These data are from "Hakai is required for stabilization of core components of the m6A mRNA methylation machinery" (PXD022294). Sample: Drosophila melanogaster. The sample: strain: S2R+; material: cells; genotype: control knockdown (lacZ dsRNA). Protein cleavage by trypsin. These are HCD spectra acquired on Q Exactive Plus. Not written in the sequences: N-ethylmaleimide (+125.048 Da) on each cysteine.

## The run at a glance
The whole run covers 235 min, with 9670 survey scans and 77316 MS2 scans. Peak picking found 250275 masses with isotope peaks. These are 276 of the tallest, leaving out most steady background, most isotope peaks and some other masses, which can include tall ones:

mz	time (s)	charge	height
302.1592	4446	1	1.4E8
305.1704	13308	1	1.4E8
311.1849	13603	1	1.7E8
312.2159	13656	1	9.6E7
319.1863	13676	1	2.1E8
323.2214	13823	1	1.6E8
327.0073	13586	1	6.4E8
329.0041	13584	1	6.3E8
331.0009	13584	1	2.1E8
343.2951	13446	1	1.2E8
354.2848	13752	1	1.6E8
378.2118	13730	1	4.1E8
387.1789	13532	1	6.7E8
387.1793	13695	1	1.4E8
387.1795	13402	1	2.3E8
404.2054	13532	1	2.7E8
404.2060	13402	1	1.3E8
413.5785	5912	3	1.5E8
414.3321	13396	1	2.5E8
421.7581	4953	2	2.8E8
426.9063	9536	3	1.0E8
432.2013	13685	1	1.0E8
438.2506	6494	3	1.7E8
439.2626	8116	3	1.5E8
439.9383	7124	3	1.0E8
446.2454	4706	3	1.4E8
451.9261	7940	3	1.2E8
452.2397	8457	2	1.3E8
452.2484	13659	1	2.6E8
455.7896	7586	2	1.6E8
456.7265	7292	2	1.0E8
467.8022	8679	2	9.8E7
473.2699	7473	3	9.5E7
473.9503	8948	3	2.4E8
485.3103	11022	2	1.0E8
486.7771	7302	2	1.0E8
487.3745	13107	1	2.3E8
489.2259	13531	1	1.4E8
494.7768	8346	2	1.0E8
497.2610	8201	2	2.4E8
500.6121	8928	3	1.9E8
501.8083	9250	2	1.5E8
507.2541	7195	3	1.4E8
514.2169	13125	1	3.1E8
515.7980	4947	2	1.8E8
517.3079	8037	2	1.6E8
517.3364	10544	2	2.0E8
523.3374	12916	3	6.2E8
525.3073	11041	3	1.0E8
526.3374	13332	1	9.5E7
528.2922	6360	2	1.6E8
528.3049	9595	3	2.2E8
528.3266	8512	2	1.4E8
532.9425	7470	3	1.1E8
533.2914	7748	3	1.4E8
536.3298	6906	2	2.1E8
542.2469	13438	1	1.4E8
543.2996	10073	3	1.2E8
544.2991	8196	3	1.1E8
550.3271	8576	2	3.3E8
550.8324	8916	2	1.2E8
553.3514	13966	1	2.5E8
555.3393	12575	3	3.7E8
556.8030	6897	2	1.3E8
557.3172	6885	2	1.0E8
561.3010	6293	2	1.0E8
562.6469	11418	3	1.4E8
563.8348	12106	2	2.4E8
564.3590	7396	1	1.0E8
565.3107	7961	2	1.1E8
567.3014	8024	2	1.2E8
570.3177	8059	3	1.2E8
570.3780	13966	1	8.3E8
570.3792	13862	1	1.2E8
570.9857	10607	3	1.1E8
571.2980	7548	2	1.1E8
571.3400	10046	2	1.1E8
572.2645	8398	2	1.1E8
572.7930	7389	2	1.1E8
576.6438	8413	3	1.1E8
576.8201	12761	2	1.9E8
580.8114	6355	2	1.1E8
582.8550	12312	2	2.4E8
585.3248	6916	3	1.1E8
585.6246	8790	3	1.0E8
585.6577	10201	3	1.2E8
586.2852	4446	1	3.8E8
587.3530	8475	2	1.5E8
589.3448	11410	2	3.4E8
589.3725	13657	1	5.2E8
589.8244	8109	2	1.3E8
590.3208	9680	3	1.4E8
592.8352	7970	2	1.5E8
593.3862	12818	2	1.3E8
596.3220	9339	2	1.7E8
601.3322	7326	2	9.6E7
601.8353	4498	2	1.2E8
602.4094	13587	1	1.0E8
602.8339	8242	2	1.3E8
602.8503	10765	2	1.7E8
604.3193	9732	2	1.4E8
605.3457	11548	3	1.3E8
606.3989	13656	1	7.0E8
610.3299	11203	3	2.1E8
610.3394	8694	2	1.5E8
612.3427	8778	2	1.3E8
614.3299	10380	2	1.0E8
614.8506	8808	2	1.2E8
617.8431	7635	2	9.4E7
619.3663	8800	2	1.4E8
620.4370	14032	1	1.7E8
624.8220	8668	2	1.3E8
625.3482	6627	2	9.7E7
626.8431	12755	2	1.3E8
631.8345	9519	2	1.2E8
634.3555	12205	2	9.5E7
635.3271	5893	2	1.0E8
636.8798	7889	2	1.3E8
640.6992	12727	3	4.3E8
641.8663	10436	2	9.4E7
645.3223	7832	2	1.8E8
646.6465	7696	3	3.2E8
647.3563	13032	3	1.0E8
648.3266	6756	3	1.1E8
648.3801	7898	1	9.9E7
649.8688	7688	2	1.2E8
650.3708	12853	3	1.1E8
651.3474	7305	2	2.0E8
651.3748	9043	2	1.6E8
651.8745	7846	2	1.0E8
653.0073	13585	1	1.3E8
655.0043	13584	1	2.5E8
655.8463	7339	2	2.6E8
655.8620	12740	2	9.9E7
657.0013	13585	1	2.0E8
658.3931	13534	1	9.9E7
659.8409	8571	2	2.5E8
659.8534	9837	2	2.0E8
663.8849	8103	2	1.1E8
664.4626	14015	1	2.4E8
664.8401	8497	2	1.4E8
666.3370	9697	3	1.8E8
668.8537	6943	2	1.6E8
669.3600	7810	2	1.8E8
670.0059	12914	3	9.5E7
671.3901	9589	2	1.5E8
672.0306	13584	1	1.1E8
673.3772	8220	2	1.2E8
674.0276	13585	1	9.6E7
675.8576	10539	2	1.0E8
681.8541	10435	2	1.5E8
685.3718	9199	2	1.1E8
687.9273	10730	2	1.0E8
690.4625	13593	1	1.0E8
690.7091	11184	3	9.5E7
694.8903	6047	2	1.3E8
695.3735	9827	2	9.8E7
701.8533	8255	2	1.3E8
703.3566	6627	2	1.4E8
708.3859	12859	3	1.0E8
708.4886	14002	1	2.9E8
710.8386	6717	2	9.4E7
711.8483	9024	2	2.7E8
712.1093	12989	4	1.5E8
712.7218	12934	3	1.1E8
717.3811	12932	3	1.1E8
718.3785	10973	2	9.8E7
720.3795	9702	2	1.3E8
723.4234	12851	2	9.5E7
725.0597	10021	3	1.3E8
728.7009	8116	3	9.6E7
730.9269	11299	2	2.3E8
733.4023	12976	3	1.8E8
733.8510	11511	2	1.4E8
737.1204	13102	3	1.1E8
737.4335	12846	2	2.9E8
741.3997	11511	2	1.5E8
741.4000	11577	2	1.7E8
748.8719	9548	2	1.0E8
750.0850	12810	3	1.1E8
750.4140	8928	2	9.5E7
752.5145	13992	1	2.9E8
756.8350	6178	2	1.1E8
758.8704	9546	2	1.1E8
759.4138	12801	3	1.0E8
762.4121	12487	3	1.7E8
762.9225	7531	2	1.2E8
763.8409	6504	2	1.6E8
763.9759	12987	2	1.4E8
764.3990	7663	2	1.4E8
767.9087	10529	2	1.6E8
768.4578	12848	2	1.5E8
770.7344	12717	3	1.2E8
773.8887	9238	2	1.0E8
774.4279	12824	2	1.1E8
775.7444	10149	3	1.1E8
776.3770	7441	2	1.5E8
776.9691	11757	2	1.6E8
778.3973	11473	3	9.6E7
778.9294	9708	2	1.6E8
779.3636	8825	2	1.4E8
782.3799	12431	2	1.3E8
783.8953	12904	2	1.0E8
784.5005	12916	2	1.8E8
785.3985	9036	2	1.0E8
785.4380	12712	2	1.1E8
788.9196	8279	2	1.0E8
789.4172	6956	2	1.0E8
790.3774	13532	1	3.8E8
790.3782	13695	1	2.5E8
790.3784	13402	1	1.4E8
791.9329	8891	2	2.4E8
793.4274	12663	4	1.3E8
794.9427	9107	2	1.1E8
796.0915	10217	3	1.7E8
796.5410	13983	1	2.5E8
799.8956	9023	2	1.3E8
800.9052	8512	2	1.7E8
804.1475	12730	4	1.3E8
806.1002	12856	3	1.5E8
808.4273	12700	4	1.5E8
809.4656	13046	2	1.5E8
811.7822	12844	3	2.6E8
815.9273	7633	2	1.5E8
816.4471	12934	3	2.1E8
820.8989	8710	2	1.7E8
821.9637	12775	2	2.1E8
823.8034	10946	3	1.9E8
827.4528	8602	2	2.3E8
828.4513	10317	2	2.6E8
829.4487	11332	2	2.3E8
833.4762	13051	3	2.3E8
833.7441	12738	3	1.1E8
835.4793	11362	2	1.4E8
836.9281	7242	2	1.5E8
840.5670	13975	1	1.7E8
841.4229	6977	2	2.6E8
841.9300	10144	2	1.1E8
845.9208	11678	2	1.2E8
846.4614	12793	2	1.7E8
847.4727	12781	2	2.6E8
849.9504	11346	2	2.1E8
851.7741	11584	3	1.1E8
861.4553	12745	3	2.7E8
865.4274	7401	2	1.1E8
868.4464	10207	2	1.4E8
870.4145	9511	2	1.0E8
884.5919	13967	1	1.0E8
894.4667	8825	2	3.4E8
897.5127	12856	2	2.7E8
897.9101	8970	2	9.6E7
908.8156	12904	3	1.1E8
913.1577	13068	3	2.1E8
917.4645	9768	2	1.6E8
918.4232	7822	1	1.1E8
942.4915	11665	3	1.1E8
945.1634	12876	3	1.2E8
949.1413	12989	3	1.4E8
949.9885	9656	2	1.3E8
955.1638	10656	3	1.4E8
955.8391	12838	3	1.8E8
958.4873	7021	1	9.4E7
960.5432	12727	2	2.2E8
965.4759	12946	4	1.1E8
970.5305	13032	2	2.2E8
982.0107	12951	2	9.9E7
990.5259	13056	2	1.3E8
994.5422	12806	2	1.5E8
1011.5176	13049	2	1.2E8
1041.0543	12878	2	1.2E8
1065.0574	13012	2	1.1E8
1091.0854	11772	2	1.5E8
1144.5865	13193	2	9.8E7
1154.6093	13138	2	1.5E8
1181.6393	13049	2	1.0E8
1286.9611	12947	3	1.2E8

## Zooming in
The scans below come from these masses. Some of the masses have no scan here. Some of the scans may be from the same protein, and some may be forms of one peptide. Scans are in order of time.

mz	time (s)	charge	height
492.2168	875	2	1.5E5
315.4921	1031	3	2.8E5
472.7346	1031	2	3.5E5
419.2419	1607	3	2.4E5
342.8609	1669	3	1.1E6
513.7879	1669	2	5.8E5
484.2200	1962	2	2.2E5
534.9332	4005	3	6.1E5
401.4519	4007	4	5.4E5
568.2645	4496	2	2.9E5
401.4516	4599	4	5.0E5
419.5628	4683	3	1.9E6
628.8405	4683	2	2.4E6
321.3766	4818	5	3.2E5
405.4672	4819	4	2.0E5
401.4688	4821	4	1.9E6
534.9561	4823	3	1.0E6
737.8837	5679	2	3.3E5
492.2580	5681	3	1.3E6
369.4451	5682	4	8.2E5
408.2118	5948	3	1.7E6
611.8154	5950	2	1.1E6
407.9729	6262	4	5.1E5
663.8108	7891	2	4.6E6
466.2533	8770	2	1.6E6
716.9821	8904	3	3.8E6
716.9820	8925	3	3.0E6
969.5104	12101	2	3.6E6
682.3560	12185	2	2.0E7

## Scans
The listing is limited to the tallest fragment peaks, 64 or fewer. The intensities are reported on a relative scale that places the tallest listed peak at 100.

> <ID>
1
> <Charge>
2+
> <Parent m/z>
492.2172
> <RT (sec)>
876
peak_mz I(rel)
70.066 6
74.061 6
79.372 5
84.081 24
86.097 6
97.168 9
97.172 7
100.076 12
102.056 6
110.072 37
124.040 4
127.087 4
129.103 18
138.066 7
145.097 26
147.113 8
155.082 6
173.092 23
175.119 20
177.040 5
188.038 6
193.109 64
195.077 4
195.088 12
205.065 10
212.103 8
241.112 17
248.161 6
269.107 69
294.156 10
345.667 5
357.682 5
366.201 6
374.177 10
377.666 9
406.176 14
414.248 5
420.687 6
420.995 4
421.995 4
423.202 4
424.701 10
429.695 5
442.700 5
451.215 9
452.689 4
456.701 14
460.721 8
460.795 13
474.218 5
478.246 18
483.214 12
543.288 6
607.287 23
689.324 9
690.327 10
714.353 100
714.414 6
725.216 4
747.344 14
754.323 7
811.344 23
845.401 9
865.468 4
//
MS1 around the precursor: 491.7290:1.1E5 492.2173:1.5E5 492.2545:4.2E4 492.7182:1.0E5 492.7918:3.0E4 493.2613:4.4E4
Fragment annotation:
- 74.061: imm T
- 102.056: imm E
- 145.097: a2
- 155.082: b2-18
- 173.092: b2
- 175.119: y1
- 212.103: b3-18
- 345.667: y6-64^2+
- 374.177: y7-64^2+
- 377.666: y6^2+
- 406.176: y7^2+
- 414.248: y4-64
- 424.701: y8-64^2+
- 456.701: y8^2+
- 478.246: y4
- 483.214: p-18^2+
- 543.288: y5-64
- 607.287: y5
- 690.327: y6-64
- 747.344: y7-64
- 754.323: y6
- 811.344: y7
First choice: ATGM(ox)EGM(ox)VR - 99%

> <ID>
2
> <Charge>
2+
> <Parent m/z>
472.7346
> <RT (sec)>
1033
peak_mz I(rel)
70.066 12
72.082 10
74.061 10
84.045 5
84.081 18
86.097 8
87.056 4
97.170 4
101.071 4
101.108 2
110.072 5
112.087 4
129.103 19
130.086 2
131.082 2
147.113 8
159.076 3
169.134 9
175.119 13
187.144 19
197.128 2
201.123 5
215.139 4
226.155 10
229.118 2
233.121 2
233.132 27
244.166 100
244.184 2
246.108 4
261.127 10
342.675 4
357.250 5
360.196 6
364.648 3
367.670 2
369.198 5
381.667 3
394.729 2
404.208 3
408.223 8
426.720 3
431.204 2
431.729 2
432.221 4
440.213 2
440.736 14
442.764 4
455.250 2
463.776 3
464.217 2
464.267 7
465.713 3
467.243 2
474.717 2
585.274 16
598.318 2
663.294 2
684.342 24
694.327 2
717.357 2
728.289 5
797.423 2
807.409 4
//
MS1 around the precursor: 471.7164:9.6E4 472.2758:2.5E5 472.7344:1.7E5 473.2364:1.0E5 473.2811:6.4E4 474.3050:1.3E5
Fragment annotation:
- 72.082: imm V
- 84.045: imm E-18
- 86.097: imm L/I
- 110.072: imm H
- 112.087: imm R-17
- 175.119: y1
- 197.128: b2-64
- 233.132: a2
- 261.127: b2
- 342.675: y6^2+
- 360.196: b3
- 369.198: y3
- 440.736: p-64^2+
- 464.217: p-17^2+
- 585.274: y5
- 684.342: y6
- 797.423: y7
First choice: M(ox)IVSEHGR - 99%

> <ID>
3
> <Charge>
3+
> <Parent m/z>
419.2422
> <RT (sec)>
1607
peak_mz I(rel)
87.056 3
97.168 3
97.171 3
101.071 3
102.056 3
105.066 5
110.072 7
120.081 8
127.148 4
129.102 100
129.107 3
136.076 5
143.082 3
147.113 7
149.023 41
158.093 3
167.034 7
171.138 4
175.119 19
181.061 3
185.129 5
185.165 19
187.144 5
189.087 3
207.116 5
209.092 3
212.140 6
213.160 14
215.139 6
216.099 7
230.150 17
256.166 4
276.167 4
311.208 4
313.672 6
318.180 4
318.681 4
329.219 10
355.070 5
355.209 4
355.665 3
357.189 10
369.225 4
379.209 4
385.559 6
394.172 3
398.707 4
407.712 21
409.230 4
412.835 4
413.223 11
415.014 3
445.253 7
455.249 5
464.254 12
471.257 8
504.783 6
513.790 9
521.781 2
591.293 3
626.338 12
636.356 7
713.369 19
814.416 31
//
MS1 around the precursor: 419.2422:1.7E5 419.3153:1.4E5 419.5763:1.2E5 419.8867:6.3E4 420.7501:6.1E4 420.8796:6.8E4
Fragment annotation:
- 110.072: imm H
- 158.093: y1-17
- 175.119: y1
- 207.116: y3^2+
- 212.140: b2-18
- 230.150: b2
- 276.167: y2
- 311.208: b3-18
- 313.672: y6^2+
- 329.219: b3
- 357.189: y7^2+
- 385.559: y11^3+
- 398.707: y8-18^2+
- 407.712: y8^2+
- 413.223: y3
- 455.249: y9-18^2+
- 464.254: y9^2+
- 504.783: y10-18^2+
- 513.790: y10^2+
- 626.338: y6
- 713.369: y7
- 814.416: y8
First choice: TKVLTSGGVHTR - 99%

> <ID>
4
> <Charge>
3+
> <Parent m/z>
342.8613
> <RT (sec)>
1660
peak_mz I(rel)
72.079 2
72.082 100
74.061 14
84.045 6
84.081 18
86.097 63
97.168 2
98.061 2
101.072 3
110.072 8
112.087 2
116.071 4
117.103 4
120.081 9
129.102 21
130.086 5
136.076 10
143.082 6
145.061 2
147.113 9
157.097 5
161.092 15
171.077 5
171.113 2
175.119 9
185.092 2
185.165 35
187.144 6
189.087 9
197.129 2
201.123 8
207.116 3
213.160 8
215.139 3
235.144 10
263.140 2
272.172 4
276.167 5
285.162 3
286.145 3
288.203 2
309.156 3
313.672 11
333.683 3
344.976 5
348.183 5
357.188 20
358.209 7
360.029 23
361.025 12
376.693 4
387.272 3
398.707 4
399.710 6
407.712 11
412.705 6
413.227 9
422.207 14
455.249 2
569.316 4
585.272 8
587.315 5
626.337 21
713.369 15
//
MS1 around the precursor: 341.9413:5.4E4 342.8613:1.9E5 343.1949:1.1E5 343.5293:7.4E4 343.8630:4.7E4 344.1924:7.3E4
Against scan 3, this peptide measures about 229.14 Da lighter. Shared peaks include that scan's y2, y3, y3^2+, y6, y6^2+, y7, y7^2+ and y8^2+.
Fragment annotation:
- 72.082: imm V
- 74.061: imm T
- 86.097: imm L/I
- 110.072: imm H
- 112.087: imm R-17
- 129.102: internal-GV-28
- 145.061: internal-SG
- 157.097: internal-GV
- 161.092: internal-TS-28
- 171.077: internal-TS-18
- 175.119: y1
- 185.165: a2
- 187.144: internal-LT-28
- 189.087: internal-TS
- 197.129: internal-LT-18
- 207.116: y3^2+
- 213.160: b2
- 215.139: internal-LT
- 276.167: y2
- 285.162: y5^2+
- 313.672: y6^2+
- 348.183: y7-18^2+
- 357.188: y7^2+
- 398.707: y8-18^2+
- 407.712: y8^2+
- 413.227: y3
- 455.249: y9-18^2+
- 569.316: y5
- 626.337: y6
- 713.369: y7
First choice: VLTSGGVHTR - 99%

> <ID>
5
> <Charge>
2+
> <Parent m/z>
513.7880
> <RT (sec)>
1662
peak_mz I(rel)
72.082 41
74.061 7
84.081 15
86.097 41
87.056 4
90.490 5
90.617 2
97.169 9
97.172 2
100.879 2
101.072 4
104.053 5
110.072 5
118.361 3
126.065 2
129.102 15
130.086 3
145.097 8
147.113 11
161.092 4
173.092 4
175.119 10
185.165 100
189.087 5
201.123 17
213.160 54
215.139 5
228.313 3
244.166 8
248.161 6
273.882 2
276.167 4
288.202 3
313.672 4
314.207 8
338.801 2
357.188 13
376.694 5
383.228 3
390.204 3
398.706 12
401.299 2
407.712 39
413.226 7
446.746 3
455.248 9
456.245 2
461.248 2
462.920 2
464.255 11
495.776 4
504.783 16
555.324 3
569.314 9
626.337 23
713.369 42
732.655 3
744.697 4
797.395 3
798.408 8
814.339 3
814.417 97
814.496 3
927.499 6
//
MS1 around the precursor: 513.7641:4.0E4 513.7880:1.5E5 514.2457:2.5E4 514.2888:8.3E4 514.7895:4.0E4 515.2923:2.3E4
Same neutral mass as scan 4, at another charge and at about the same time. Recurring here: that scan's y2, y3, y5, y6, y6^2+, y7, y7^2+ and y8^2+.
Fragment annotation:
- 72.082: imm V
- 74.061: imm T
- 86.097: imm L/I
- 110.072: imm H
- 161.092: internal-TS-28
- 175.119: y1
- 185.165: a2
- 189.087: internal-TS
- 213.160: b2
- 215.139: internal-LT
- 276.167: y2
- 313.672: y6^2+
- 314.207: b3
- 357.188: y7^2+
- 383.228: b4-18
- 398.706: y8-18^2+
- 407.712: y8^2+
- 413.226: y3
- 455.248: y9-18^2+
- 464.255: y9^2+
- 504.783: p-18^2+
- 569.314: y5
- 626.337: y6
- 713.369: y7
- 797.395: y8-17
- 814.417: y8
- 927.499: y9
First choice: VLTSGGVHTR - 99%

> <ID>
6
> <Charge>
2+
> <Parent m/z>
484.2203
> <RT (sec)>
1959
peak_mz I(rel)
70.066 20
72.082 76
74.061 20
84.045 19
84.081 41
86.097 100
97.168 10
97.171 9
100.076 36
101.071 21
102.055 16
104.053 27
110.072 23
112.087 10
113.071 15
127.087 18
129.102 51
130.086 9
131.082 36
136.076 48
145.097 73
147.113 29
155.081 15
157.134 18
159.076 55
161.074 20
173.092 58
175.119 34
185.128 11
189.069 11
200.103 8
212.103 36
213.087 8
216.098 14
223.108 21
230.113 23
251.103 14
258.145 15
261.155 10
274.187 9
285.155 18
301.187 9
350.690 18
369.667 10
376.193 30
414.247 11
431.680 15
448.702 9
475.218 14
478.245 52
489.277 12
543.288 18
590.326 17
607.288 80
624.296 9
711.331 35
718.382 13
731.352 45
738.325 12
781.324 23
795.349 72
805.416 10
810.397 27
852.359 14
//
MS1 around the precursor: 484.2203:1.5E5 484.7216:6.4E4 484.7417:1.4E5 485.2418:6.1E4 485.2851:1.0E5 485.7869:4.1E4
Against scan 1, the neutral mass is about 15.99 Da lighter. Recurring here: that scan's b2, y1, y4 and y5. Moved by the same mass, divided by the ion's charge: that scan's y6 to 738.325, y6^2+ to 369.667, y7 to 795.349, y8^2+ to 448.702.
Fragment annotation:
- 72.082: imm V
- 74.061: imm T
- 84.045: imm E-18
- 102.055: imm E
- 104.053: imm M
- 112.087: imm R-17
- 145.097: a2
- 155.081: b2-18
- 173.092: b2
- 175.119: y1
- 212.103: b3-18
- 230.113: b3
- 274.187: y2
- 369.667: y6^2+
- 414.247: y4-64
- 448.702: y8^2+
- 475.218: p-18^2+
- 478.245: y4
- 543.288: y5-64
- 607.288: y5
- 731.352: y7-64
- 738.325: y6
- 795.349: y7
First choice: ATGMEGM(ox)VR - 99%
Probable co-eluting peptide: YSQTIGGSR, 2+, precursor 484.74. Ions: b2 251.103, y4 376.193, y5 489.277, y6 590.326, y7 718.382, y8 805.416

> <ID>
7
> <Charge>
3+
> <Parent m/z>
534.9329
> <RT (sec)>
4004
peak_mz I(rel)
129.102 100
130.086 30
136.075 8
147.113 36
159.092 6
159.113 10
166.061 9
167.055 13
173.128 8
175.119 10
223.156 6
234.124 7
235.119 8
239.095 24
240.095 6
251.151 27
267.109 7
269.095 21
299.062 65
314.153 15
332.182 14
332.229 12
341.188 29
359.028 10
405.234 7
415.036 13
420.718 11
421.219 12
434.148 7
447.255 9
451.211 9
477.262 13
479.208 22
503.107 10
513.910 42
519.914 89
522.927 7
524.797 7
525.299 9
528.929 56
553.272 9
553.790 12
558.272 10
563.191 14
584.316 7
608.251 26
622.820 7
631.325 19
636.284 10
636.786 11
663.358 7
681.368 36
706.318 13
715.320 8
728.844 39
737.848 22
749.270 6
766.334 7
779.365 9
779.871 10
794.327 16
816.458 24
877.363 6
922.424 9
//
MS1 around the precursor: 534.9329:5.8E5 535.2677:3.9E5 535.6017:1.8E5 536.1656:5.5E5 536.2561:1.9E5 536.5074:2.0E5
Fragment annotation:
- 129.102: y1-18
- 130.086: y1-17
- 147.113: y1
- 159.092: imm W
- 314.153: a2
- 332.182: y6-18^2+
- 332.229: y3
- 341.188: y6^2+
- 405.234: y7^2+
- 421.219: y10^3+
- 447.255: y4
- 451.211: a3
- 479.208: b3
- 528.929: p-18^3+
- 553.790: y9-18^2+
- 584.316: y5
- 608.251: b4
- 631.325: y10^2+
- 636.284: b9^2+
- 636.786: b9^2+ 13C
- 663.358: y6-18
- 681.368: y6
- 728.844: b11^2+
- 766.334: a5
- 794.327: b5
- 922.424: b6
First choice: CLHEWKPHDGKK - 99%

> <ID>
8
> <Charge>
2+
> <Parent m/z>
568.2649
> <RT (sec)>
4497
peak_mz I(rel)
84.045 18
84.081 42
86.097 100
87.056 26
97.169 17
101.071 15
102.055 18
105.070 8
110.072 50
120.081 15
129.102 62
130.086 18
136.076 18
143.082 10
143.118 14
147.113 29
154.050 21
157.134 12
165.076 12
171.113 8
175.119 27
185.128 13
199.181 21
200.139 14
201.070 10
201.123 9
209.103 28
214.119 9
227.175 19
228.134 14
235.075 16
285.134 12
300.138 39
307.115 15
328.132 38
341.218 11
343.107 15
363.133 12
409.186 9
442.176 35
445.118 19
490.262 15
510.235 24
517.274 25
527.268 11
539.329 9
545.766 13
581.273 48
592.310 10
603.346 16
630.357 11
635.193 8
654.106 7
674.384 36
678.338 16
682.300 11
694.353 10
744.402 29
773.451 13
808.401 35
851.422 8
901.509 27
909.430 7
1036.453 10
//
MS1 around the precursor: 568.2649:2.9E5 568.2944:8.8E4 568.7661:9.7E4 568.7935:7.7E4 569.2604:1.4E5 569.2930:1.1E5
Fragment annotation:
- 86.097: imm L/I
- 87.056: imm N
- 175.119: y1
- 300.138: a2
- 328.132: b2
- 409.186: y3
- 442.176: b3
- 510.235: y4
- 517.274: y5-64
- 581.273: y5
- 630.357: y6-64
- 694.353: y6
- 744.402: y7-64
- 808.401: y7
- 1036.453: y8
First choice: VCNIATSM(ox)R - 99%

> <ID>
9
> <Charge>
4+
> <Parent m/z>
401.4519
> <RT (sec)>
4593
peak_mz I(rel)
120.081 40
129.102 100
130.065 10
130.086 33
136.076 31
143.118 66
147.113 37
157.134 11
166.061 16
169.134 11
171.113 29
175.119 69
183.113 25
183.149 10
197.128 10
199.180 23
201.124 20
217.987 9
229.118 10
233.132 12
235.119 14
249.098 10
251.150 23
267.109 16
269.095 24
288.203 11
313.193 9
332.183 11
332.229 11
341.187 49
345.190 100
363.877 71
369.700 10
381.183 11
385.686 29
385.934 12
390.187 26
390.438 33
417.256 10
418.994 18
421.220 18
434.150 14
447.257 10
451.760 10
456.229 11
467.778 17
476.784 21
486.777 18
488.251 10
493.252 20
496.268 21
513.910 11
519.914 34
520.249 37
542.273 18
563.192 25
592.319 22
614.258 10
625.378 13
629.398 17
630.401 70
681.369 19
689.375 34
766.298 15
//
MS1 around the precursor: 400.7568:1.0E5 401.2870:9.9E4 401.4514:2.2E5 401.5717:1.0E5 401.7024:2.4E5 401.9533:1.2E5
The same neutral mass as scan 7, in a different charge state, but 10 min later. The peaks in common include scan 7's y1, y3, y4, y6, y6^2+ and y10^3+.
Fragment annotation:
- 129.102: y1-18
- 130.086: y1-17
- 147.113: y1
- 332.183: y6-18^2+
- 332.229: y3
- 341.187: y6^2+
- 421.220: y10^3+
- 447.257: y4
- 681.369: y6
First choice: CLHEWKPHDGKK - 90%

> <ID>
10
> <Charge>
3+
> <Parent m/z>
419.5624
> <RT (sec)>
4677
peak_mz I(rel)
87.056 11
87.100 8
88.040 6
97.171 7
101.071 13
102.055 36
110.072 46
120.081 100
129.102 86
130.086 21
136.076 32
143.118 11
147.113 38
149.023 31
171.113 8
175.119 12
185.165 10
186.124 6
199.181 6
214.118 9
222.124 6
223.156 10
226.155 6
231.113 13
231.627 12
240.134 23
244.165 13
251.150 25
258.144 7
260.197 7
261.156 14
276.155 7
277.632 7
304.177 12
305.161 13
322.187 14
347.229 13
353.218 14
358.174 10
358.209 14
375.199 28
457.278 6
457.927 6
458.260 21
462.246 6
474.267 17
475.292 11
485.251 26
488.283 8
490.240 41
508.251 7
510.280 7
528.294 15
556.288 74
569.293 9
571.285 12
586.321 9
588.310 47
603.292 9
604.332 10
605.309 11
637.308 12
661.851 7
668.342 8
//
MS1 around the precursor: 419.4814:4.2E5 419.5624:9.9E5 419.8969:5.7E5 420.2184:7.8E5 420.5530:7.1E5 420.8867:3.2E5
Fragment annotation:
- 87.056: imm N
- 110.072: imm H
- 129.102: y1-18
- 130.086: y1-17
- 136.076: imm Y
- 147.113: y1
- 223.156: a2
- 251.150: b2
- 261.156: y2
- 304.177: b3-18
- 322.187: b3
- 358.174: y3-17
- 375.199: y3
- 474.267: y4
- 485.251: b4
- 528.294: a5
- 556.288: b5
- 571.285: y5-17
- 588.310: y5
First choice: HLAYAINVNNK - 99%

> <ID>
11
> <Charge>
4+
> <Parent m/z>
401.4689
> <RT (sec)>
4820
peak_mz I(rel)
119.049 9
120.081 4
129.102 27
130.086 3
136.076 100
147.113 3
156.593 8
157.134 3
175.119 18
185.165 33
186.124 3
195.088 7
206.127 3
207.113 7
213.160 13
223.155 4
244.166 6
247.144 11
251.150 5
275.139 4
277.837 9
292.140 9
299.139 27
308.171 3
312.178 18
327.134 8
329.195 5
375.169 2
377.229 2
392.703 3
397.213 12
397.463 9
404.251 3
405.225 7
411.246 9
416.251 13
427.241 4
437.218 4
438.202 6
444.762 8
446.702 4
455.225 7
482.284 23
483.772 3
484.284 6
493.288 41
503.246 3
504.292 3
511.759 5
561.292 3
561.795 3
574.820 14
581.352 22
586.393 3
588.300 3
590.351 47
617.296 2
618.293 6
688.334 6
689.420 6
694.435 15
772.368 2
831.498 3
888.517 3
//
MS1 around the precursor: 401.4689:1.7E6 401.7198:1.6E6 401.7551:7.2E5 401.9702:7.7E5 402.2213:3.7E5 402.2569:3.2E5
Fragment annotation:
- 136.076: imm Y
- 156.593: y2^2+
- 175.119: y1
- 185.165: internal-LV-28
- 195.088: internal-GH
- 206.127: y3^2+
- 213.160: internal-LV
- 223.155: internal-HL-28
- 251.150: internal-HL
- 275.139: b2-17
- 277.837: y7^3+
- 292.140: internal-PGH
- 299.139: internal-YY-28
- 308.171: internal-GHL
- 312.178: y2
- 327.134: internal-YY
- 329.195: y9^3+
- 397.213: p-17^4+
- 397.463: p-17^4+ 13C
- 405.225: internal-PGHL
- 411.246: y3
- 416.251: y7^2+
- 437.218: b3-18
- 438.202: b3-17
- 444.762: y8^2+
- 446.702: b7-17^2+
- 455.225: b3
- 482.284: y4
- 493.288: y9^2+
- 503.246: b8-17^2+
- 504.292: internal-PGHLV
- 511.759: b8^2+
- 561.292: b9^2+
- 561.795: b9^2+ 13C
- 574.820: y10^2+
- 581.352: y5
- 588.300: b10-17^2+
- 618.293: b4
- 694.435: y6
- 772.368: b6
- 831.498: y7
- 888.517: y8
First choice: KYYYPGHLVAVHR - 99%

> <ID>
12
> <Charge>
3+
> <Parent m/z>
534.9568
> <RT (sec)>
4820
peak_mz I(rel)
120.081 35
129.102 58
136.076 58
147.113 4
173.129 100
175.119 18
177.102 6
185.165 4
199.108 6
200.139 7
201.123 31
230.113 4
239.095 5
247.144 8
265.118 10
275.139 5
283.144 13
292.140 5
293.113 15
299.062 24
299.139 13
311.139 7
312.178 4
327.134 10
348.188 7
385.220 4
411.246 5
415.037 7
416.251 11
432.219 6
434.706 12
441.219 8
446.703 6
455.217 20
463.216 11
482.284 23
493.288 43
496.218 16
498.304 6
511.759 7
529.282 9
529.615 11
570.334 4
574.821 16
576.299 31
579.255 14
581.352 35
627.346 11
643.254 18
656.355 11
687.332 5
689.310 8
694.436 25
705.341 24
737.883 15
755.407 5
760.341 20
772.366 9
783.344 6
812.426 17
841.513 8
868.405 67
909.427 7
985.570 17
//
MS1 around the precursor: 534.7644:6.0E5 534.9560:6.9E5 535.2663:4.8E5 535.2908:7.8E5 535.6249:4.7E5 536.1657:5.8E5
Same neutral mass as scan 11, at another charge and at about the same time. Shared peaks include that scan's y2, y3, y4, y5, y6, y7^2+, y9^2+ and y10^2+.
Fragment annotation:
- 136.076: imm Y
- 175.119: y1
- 275.139: b2-17
- 292.140: internal-PGH
- 312.178: y2
- 411.246: y3
- 416.251: y7^2+
- 446.703: b7-17^2+
- 455.217: b7^2+
- 482.284: y4
- 493.288: y9^2+
- 511.759: b8^2+
- 529.282: p-17^3+
- 529.615: p-17^3+ 13C
- 574.821: y10^2+
- 581.352: y5
- 656.355: y11^2+
- 694.436: y6
- 737.883: y12^2+
- 772.366: b6
- 909.427: b7
- 985.570: y9
First choice: KYYYPGHLVAVHR - 99%
Probable co-eluting peptide: LRDIEQGFM(ox)SM(ox)SR, 3+, precursor 534.59. Ions: b3 385.220, y4 496.218, b4 498.304, b5 627.346, y5 643.254, b6 755.407, b7 812.426

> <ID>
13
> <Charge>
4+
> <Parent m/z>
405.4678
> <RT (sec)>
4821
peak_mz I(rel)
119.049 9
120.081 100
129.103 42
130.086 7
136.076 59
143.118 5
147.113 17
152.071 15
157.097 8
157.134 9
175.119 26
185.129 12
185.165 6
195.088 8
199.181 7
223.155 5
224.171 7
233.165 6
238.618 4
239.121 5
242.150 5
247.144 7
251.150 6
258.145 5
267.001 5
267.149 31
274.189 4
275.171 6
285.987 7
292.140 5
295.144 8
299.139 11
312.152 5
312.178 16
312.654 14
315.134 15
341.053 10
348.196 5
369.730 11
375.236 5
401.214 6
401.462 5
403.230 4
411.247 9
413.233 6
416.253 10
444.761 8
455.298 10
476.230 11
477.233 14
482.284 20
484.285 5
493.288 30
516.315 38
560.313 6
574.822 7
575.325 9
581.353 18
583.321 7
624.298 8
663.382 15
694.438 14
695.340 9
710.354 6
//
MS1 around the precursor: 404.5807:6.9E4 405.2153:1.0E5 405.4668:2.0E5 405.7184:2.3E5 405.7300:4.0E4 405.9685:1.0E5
Fragment annotation: -
First choice: no reliable match

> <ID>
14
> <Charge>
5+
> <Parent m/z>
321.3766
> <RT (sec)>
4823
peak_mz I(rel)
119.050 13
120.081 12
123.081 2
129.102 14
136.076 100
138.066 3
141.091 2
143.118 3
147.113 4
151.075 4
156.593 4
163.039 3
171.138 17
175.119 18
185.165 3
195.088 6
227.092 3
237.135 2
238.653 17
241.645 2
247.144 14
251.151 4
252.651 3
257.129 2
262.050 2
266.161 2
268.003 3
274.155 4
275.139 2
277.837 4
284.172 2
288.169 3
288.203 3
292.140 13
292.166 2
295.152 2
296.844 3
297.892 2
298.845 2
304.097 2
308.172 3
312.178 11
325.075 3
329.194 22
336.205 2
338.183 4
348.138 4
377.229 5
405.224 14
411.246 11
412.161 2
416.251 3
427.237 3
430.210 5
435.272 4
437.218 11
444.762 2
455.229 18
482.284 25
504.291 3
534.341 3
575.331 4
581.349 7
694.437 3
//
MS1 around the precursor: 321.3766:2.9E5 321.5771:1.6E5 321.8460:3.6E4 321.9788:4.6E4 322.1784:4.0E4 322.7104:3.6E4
The same neutral mass as scan 11, at another charge and at about the same time. Shared peaks include scan 11's y3, y4, y5, y6, y7^2+, y7^3+, y8^2+ and y9^3+.
Fragment annotation:
- 136.076: imm Y
- 156.593: y2^2+
- 175.119: y1
- 195.088: internal-GH
- 237.135: internal-VH
- 241.645: y4^2+
- 251.151: internal-HL
- 274.155: b2-18
- 275.139: b2-17
- 277.837: y7^3+
- 292.140: internal-PGH
- 292.166: b2
- 295.152: y2-17
- 296.844: y8^3+
- 308.172: internal-GHL
- 312.178: y2
- 329.194: y9^3+
- 405.224: internal-PGHL
- 411.246: y3
- 416.251: y7^2+
- 427.237: a3
- 437.218: b3-18
- 444.762: y8^2+
- 455.229: b3
- 482.284: y4
- 504.291: internal-PGHLV
- 575.331: internal-PGHLVA
- 581.349: y5
- 694.437: y6
First choice: KYYYPGHLVAVHR - 99%

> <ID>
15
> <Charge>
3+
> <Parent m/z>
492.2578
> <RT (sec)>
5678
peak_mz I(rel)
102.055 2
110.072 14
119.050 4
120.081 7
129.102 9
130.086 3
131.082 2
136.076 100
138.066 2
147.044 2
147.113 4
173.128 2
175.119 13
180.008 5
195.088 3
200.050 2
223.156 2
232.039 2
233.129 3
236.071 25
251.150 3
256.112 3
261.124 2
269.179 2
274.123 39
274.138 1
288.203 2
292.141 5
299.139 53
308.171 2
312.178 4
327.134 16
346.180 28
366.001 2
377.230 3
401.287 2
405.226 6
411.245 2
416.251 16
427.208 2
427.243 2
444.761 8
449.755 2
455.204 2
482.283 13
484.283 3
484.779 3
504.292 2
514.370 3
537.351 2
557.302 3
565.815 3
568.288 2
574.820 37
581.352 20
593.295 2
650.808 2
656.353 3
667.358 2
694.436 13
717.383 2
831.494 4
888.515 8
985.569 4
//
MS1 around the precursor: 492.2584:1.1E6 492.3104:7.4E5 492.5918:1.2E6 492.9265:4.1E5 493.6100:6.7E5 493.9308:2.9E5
Against scan 11, the neutral mass is about 128.09 Da lighter. Recurring here: that scan's y4, y5, y6, y7, y7^2+, y8, y8^2+ and y10^2+. Moved by the same mass: that scan's b3 to 327.134 (b2 here).
Fragment annotation:
- 110.072: imm H
- 136.076: imm Y
- 175.119: y1
- 195.088: internal-GH
- 223.156: internal-HL-28
- 233.129: internal-YP-28
- 251.150: internal-HL
- 261.124: internal-YP
- 292.141: internal-PGH
- 299.139: a2
- 308.171: internal-GHL
- 312.178: y2
- 327.134: b2
- 405.226: internal-PGHL
- 411.245: y3
- 416.251: y7^2+
- 444.761: y8^2+
- 455.204: internal-YPGH
- 482.283: y4
- 484.779: y9-17^2+
- 504.292: internal-PGHLV
- 574.820: y10^2+
- 581.352: y5
- 656.353: y11^2+
- 694.436: y6
- 831.494: y7
- 888.515: y8
- 985.569: y9
First choice: YYYPGHLVAVHR - 99%

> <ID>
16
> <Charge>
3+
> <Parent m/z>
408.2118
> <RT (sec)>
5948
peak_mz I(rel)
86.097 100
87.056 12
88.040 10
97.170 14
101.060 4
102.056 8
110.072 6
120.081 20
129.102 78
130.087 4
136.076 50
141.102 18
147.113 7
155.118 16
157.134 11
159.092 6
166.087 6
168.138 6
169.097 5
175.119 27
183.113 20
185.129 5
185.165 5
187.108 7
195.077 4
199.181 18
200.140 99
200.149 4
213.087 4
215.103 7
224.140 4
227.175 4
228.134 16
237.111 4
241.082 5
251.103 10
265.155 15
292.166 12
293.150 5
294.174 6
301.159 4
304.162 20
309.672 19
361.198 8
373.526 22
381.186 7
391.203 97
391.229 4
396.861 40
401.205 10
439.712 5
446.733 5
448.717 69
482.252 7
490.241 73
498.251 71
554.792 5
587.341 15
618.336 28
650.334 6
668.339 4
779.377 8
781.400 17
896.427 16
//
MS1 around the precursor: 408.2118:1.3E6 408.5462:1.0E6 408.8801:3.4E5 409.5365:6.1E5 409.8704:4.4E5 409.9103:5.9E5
Fragment annotation:
- 86.097: imm L/I
- 87.056: a1
- 88.040: imm D
- 102.056: imm E
- 136.076: imm Y
- 159.092: imm W
- 175.119: y1
- 187.108: internal-VD-28
- 200.140: a2
- 215.103: internal-VD
- 228.134: b2
- 237.111: y3-17^2+
- 292.166: internal-YK
- 301.159: y4-17^2+
- 304.162: y2
- 309.672: y4^2+
- 391.203: y5^2+
- 439.712: y6-18^2+
- 448.717: y6^2+
- 490.241: y3
- 498.251: y7^2+
- 554.792: y8^2+
- 618.336: y4
- 781.400: y5
- 896.427: y6
First choice: NIVDYKWER - 99%

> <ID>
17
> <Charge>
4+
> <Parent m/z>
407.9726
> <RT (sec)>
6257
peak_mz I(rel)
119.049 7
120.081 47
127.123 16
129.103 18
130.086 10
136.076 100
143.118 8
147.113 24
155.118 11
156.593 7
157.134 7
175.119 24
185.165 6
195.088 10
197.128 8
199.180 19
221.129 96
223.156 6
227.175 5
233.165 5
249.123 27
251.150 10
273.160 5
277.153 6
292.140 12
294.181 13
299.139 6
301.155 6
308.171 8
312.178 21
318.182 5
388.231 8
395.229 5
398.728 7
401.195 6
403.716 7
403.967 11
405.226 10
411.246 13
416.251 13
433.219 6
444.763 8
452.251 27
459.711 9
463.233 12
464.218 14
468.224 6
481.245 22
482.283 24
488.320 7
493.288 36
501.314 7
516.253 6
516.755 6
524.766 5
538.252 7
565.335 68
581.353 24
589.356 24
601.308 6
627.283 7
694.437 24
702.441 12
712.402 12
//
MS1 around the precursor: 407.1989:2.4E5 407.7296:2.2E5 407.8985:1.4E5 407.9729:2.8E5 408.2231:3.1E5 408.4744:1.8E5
Against scan 12, this peptide measures about 26.01 Da heavier. Shared peaks include that scan's y1, y2, y3, y4, y5, y6, y7^2+ and y9^2+. Shifted by that mass, divided by the ion's charge: scan 12's b7^2+ to 468.224, b8^2+ to 524.766.
Fragment annotation:
- 127.123: a1
- 136.076: imm Y
- 155.118: b1
- 156.593: y2^2+
- 175.119: y1
- 195.088: internal-GH
- 223.156: internal-HL-28
- 251.150: internal-HL
- 292.140: internal-PGH
- 301.155: b2-17
- 308.171: internal-GHL
- 312.178: y2
- 318.182: b2
- 403.716: p-17^4+
- 403.967: p-17^4+ 13C
- 405.226: internal-PGHL
- 411.246: y3
- 416.251: y7^2+
- 444.763: y8^2+
- 459.711: b7-17^2+
- 463.233: b3-18
- 464.218: b3-17
- 468.224: b7^2+
- 481.245: b3
- 482.283: y4
- 493.288: y9^2+
- 516.253: b8-17^2+
- 516.755: b8-17^2+ 13C
- 524.766: b8^2+
- 581.353: y5
- 601.308: b10-17^2+
- 627.283: b4-17
- 694.437: y6
First choice: (+26)-KYYYPGHLVAVHR - 80%

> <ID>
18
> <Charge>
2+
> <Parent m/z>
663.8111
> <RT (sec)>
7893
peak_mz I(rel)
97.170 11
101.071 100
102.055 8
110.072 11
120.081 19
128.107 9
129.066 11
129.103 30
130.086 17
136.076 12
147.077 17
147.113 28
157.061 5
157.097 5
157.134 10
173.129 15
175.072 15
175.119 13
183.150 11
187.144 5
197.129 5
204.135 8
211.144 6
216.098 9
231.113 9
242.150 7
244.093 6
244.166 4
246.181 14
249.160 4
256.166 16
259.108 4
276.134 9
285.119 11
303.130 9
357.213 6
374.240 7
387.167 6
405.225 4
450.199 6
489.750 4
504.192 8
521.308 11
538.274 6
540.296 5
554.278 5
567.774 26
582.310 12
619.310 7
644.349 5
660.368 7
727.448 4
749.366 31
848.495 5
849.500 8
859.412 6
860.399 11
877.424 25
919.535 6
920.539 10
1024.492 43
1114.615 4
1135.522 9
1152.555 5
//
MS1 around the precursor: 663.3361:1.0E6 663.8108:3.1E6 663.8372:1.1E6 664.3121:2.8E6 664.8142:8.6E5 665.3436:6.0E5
Fragment annotation:
- 101.071: imm Q
- 120.081: imm F
- 129.103: y1-18
- 130.086: y1-17
- 147.077: a2
- 147.113: y1
- 157.061: b2-18
- 175.072: b2
- 246.181: y2
- 285.119: b3-18
- 303.130: b3
- 357.213: y3-17
- 374.240: y3
- 450.199: b4
- 504.192: internal-FQC
- 521.308: y4
- 749.366: y5
- 860.399: y6-17
- 877.424: y6
- 1024.492: y7
- 1135.522: y8-17
- 1152.555: y8
First choice: SSQFQCFQVK - 99%

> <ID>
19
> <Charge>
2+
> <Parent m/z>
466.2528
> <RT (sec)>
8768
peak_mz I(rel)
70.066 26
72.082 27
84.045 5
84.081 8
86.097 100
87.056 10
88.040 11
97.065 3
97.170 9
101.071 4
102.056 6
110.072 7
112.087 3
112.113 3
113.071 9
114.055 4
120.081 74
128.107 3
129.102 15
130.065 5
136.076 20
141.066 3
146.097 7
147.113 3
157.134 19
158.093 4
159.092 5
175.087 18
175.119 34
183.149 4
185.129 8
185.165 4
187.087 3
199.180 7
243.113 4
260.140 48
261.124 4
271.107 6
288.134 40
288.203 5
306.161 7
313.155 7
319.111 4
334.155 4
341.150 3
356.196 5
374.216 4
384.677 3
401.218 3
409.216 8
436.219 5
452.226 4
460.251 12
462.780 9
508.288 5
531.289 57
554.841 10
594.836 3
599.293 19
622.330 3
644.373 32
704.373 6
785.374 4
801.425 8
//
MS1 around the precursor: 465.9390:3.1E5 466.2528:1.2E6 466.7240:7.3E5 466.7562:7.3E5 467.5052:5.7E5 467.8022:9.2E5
Fragment annotation:
- 86.097: imm L/I
- 87.056: imm N
- 88.040: imm D
- 112.087: imm R-17
- 113.071: a1
- 120.081: imm F
- 141.066: b1
- 157.134: internal-IA-28
- 158.093: y1-17
- 175.119: y1
- 185.129: internal-IA
- 260.140: a2
- 271.107: b2-17
- 288.134: b2
- 401.218: b3
- 460.251: y4
- 531.289: y5
- 644.373: y6
First choice: (+26)-NFIAGIDR - 85%

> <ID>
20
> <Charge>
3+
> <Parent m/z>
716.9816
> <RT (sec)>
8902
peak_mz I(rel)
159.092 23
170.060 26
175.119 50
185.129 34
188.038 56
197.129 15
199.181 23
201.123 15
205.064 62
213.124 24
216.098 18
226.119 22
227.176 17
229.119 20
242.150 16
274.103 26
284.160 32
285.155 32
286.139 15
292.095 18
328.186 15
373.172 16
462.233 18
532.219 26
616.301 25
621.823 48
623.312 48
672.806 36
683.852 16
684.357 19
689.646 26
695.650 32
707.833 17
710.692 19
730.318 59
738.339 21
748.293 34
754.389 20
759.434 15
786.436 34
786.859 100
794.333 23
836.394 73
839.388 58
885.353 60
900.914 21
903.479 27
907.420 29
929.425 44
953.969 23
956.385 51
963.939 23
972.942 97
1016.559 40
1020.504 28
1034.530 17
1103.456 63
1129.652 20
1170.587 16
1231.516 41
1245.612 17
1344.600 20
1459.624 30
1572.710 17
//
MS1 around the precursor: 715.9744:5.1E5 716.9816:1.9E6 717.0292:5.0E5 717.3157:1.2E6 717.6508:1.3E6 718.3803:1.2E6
Fragment annotation:
- 175.119: y1
- 201.123: internal-EV-28
- 205.064: b2
- 229.119: internal-EV
- 242.150: internal-LQ
- 274.103: internal-SGE
- 286.139: internal-GEV
- 292.095: b3
- 328.186: internal-VLD
- 373.172: internal-SGEV
- 532.219: y3
- 672.806: y10^2+
- 695.650: p-64^3+
- 730.318: y11^2+
- 748.293: y5
- 786.859: y12^2+
- 836.394: y13^2+
- 885.353: y6
- 900.914: y14^2+
- 929.425: y15^2+
- 956.385: y7
- 963.939: y16-18^2+
- 972.942: y16^2+
- 1103.456: y8
- 1231.516: y9
- 1344.600: y10
- 1459.624: y11
- 1572.710: y12
First choice: GM(ox)SGEVLDLQFAHTDCER - 99%

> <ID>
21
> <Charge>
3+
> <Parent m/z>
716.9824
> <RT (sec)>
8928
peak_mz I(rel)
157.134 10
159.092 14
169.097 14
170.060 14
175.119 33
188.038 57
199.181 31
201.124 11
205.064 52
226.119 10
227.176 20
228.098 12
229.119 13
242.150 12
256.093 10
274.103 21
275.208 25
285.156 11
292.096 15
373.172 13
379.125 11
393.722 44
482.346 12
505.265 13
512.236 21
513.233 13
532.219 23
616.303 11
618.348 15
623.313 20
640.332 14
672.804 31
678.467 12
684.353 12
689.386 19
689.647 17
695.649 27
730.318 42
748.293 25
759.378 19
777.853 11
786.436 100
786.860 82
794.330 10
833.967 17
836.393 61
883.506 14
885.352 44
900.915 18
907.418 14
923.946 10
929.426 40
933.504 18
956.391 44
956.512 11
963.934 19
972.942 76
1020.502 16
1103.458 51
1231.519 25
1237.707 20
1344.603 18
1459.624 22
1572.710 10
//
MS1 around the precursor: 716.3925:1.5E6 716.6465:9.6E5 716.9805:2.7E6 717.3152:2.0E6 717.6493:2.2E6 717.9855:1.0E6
Same precursor as scan 20 and at about the same time. Recurring here: scan 20's y11, y11^2+, y12, y12^2+, y13^2+, y14^2+, y15^2+ and y16^2+.
Fragment annotation:
- 175.119: y1
- 201.124: internal-EV-28
- 205.064: b2
- 228.098: b3-64
- 229.119: internal-EV
- 242.150: internal-LQ
- 256.093: internal-SGE-18
- 274.103: internal-SGE
- 292.096: b3
- 373.172: internal-SGEV
- 513.233: b6-64
- 532.219: y3
- 672.804: y10^2+
- 695.649: p-64^3+
- 730.318: y11^2+
- 748.293: y5
- 777.853: y12-18^2+
- 786.860: y12^2+
- 836.393: y13^2+
- 885.352: y6
- 900.915: y14^2+
- 929.426: y15^2+
- 956.391: y7
- 963.934: y16-18^2+
- 972.942: y16^2+
- 1103.458: y8
- 1231.519: y9
- 1344.603: y10
- 1459.624: y11
- 1572.710: y12
First choice: GM(ox)SGEVLDLQFAHTDCER - 99%

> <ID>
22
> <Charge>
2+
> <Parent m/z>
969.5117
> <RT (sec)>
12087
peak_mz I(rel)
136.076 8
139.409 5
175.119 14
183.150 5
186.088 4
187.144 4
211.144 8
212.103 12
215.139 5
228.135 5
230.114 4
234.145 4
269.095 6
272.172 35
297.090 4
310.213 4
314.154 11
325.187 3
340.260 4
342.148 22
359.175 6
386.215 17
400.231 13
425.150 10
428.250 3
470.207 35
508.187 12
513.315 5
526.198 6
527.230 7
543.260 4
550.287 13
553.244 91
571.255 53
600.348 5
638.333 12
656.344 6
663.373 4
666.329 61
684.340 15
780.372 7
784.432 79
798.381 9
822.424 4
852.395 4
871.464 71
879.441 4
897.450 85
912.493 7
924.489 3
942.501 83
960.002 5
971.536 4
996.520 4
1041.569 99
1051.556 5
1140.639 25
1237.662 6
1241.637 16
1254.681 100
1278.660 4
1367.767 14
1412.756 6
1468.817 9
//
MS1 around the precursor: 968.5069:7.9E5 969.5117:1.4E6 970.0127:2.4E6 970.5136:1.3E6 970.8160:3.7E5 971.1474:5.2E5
Fragment annotation:
- 175.119: y1
- 187.144: internal-TI-28
- 212.103: internal-QT-18
- 215.139: internal-TI
- 228.135: internal-IN
- 230.114: internal-QT
- 272.172: y2
- 314.154: a2
- 342.148: b2
- 400.231: y3
- 428.250: internal-TINV
- 470.207: b3
- 513.315: y4
- 543.260: a4
- 553.244: b4-18
- 571.255: b4
- 600.348: y5
- 656.344: a5
- 666.329: b5-18
- 684.340: b5
- 780.372: b6-18
- 784.432: y7
- 798.381: b6
- 871.464: y8
- 879.441: b7-18
- 897.450: b7
- 924.489: y9-18
- 942.501: y9
- 996.520: b8
- 1041.569: y10
- 1140.639: y11
- 1237.662: y12-17
- 1254.681: y12
- 1367.767: y13
- 1468.817: y14
First choice: CLQTINVVASPSSLQPR - 99%

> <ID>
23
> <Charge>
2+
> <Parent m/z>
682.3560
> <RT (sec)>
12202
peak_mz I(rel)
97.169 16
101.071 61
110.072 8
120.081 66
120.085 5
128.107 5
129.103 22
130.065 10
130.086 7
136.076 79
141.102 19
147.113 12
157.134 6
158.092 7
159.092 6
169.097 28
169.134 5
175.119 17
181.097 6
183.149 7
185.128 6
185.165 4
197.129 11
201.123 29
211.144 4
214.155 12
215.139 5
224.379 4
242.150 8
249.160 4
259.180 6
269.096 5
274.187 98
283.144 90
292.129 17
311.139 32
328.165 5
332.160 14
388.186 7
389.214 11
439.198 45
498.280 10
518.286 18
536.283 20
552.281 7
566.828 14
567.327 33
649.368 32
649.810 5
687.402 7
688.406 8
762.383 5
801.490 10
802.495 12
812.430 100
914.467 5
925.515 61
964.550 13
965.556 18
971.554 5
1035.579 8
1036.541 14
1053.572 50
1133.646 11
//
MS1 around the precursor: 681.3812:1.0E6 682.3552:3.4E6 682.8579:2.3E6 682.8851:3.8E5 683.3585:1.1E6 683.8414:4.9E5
Fragment annotation:
- 101.071: imm Q
- 120.081: imm F
- 136.076: imm Y
- 158.092: y1-17
- 175.119: y1
- 214.155: internal-QI-28
- 242.150: internal-QI
- 274.187: y2
- 283.144: a2
- 292.129: internal-YQ
- 311.139: b2
- 389.214: y3
- 439.198: b3
- 518.286: y8-18^2+
- 536.283: y4
- 552.281: b4
- 649.368: y5
- 812.430: y6
- 925.515: y7
- 1036.541: y8-17
- 1053.572: y8
First choice: FYQIYLFDVR - 99%

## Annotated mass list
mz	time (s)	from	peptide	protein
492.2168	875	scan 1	ATGM(ox)EGM(ox)VR	Ge-1
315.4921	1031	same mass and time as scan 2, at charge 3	M(ox)IVSEHGR	Ge-1
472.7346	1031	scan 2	M(ox)IVSEHGR	Ge-1
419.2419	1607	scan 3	TKVLTSGGVHTR	Ge-1
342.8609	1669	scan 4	VLTSGGVHTR	Ge-1
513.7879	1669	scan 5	VLTSGGVHTR	Ge-1
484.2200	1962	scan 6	ATGMEGM(ox)VR	Ge-1
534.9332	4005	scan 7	CLHEWKPHDGKK	Ge-1
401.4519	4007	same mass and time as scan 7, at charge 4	CLHEWKPHDGKK	Ge-1
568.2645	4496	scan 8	VCNIATSM(ox)R	Ge-1
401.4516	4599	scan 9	CLHEWKPHDGKK	Ge-1
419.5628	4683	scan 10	HLAYAINVNNK	Ge-1
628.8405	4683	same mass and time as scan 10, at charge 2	HLAYAINVNNK	Ge-1
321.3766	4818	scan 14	KYYYPGHLVAVHR	Ge-1
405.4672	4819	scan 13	no label	-
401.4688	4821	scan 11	KYYYPGHLVAVHR	Ge-1
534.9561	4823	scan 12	KYYYPGHLVAVHR	Ge-1
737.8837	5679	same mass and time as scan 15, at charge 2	YYYPGHLVAVHR	Ge-1
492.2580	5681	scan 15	YYYPGHLVAVHR	Ge-1
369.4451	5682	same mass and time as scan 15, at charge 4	YYYPGHLVAVHR	Ge-1
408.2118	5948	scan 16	NIVDYKWER	Ge-1
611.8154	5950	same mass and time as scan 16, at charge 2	NIVDYKWER	Ge-1
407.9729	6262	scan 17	(+26)-KYYYPGHLVAVHR (uncertain)	Ge-1, if the peptide is right
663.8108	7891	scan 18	SSQFQCFQVK	Ge-1
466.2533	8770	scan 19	(+26)-NFIAGIDR	Ge-1
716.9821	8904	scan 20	GM(ox)SGEVLDLQFAHTDCER	Ge-1
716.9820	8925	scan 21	GM(ox)SGEVLDLQFAHTDCER	Ge-1
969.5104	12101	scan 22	CLQTINVVASPSSLQPR	Ge-1
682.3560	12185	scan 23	FYQIYLFDVR	Ge-1

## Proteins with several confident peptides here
- Scans 1, 2, 3, 4, 5, 6, 7, 8, 9, 10, 11, 12, 14, 15, 16, 18, 19, 20, 21, 22 and 23: 15 peptides of Enhancer of mRNA-decapping protein 4 homolog (Ge-1, Q9VKK1). These scans cover residues 107-118, 127-148, 152-180, 185-202, 276-293, 337-346, 350-361 and 403-427 of its 1354 residues. Scan 17 may belong here too.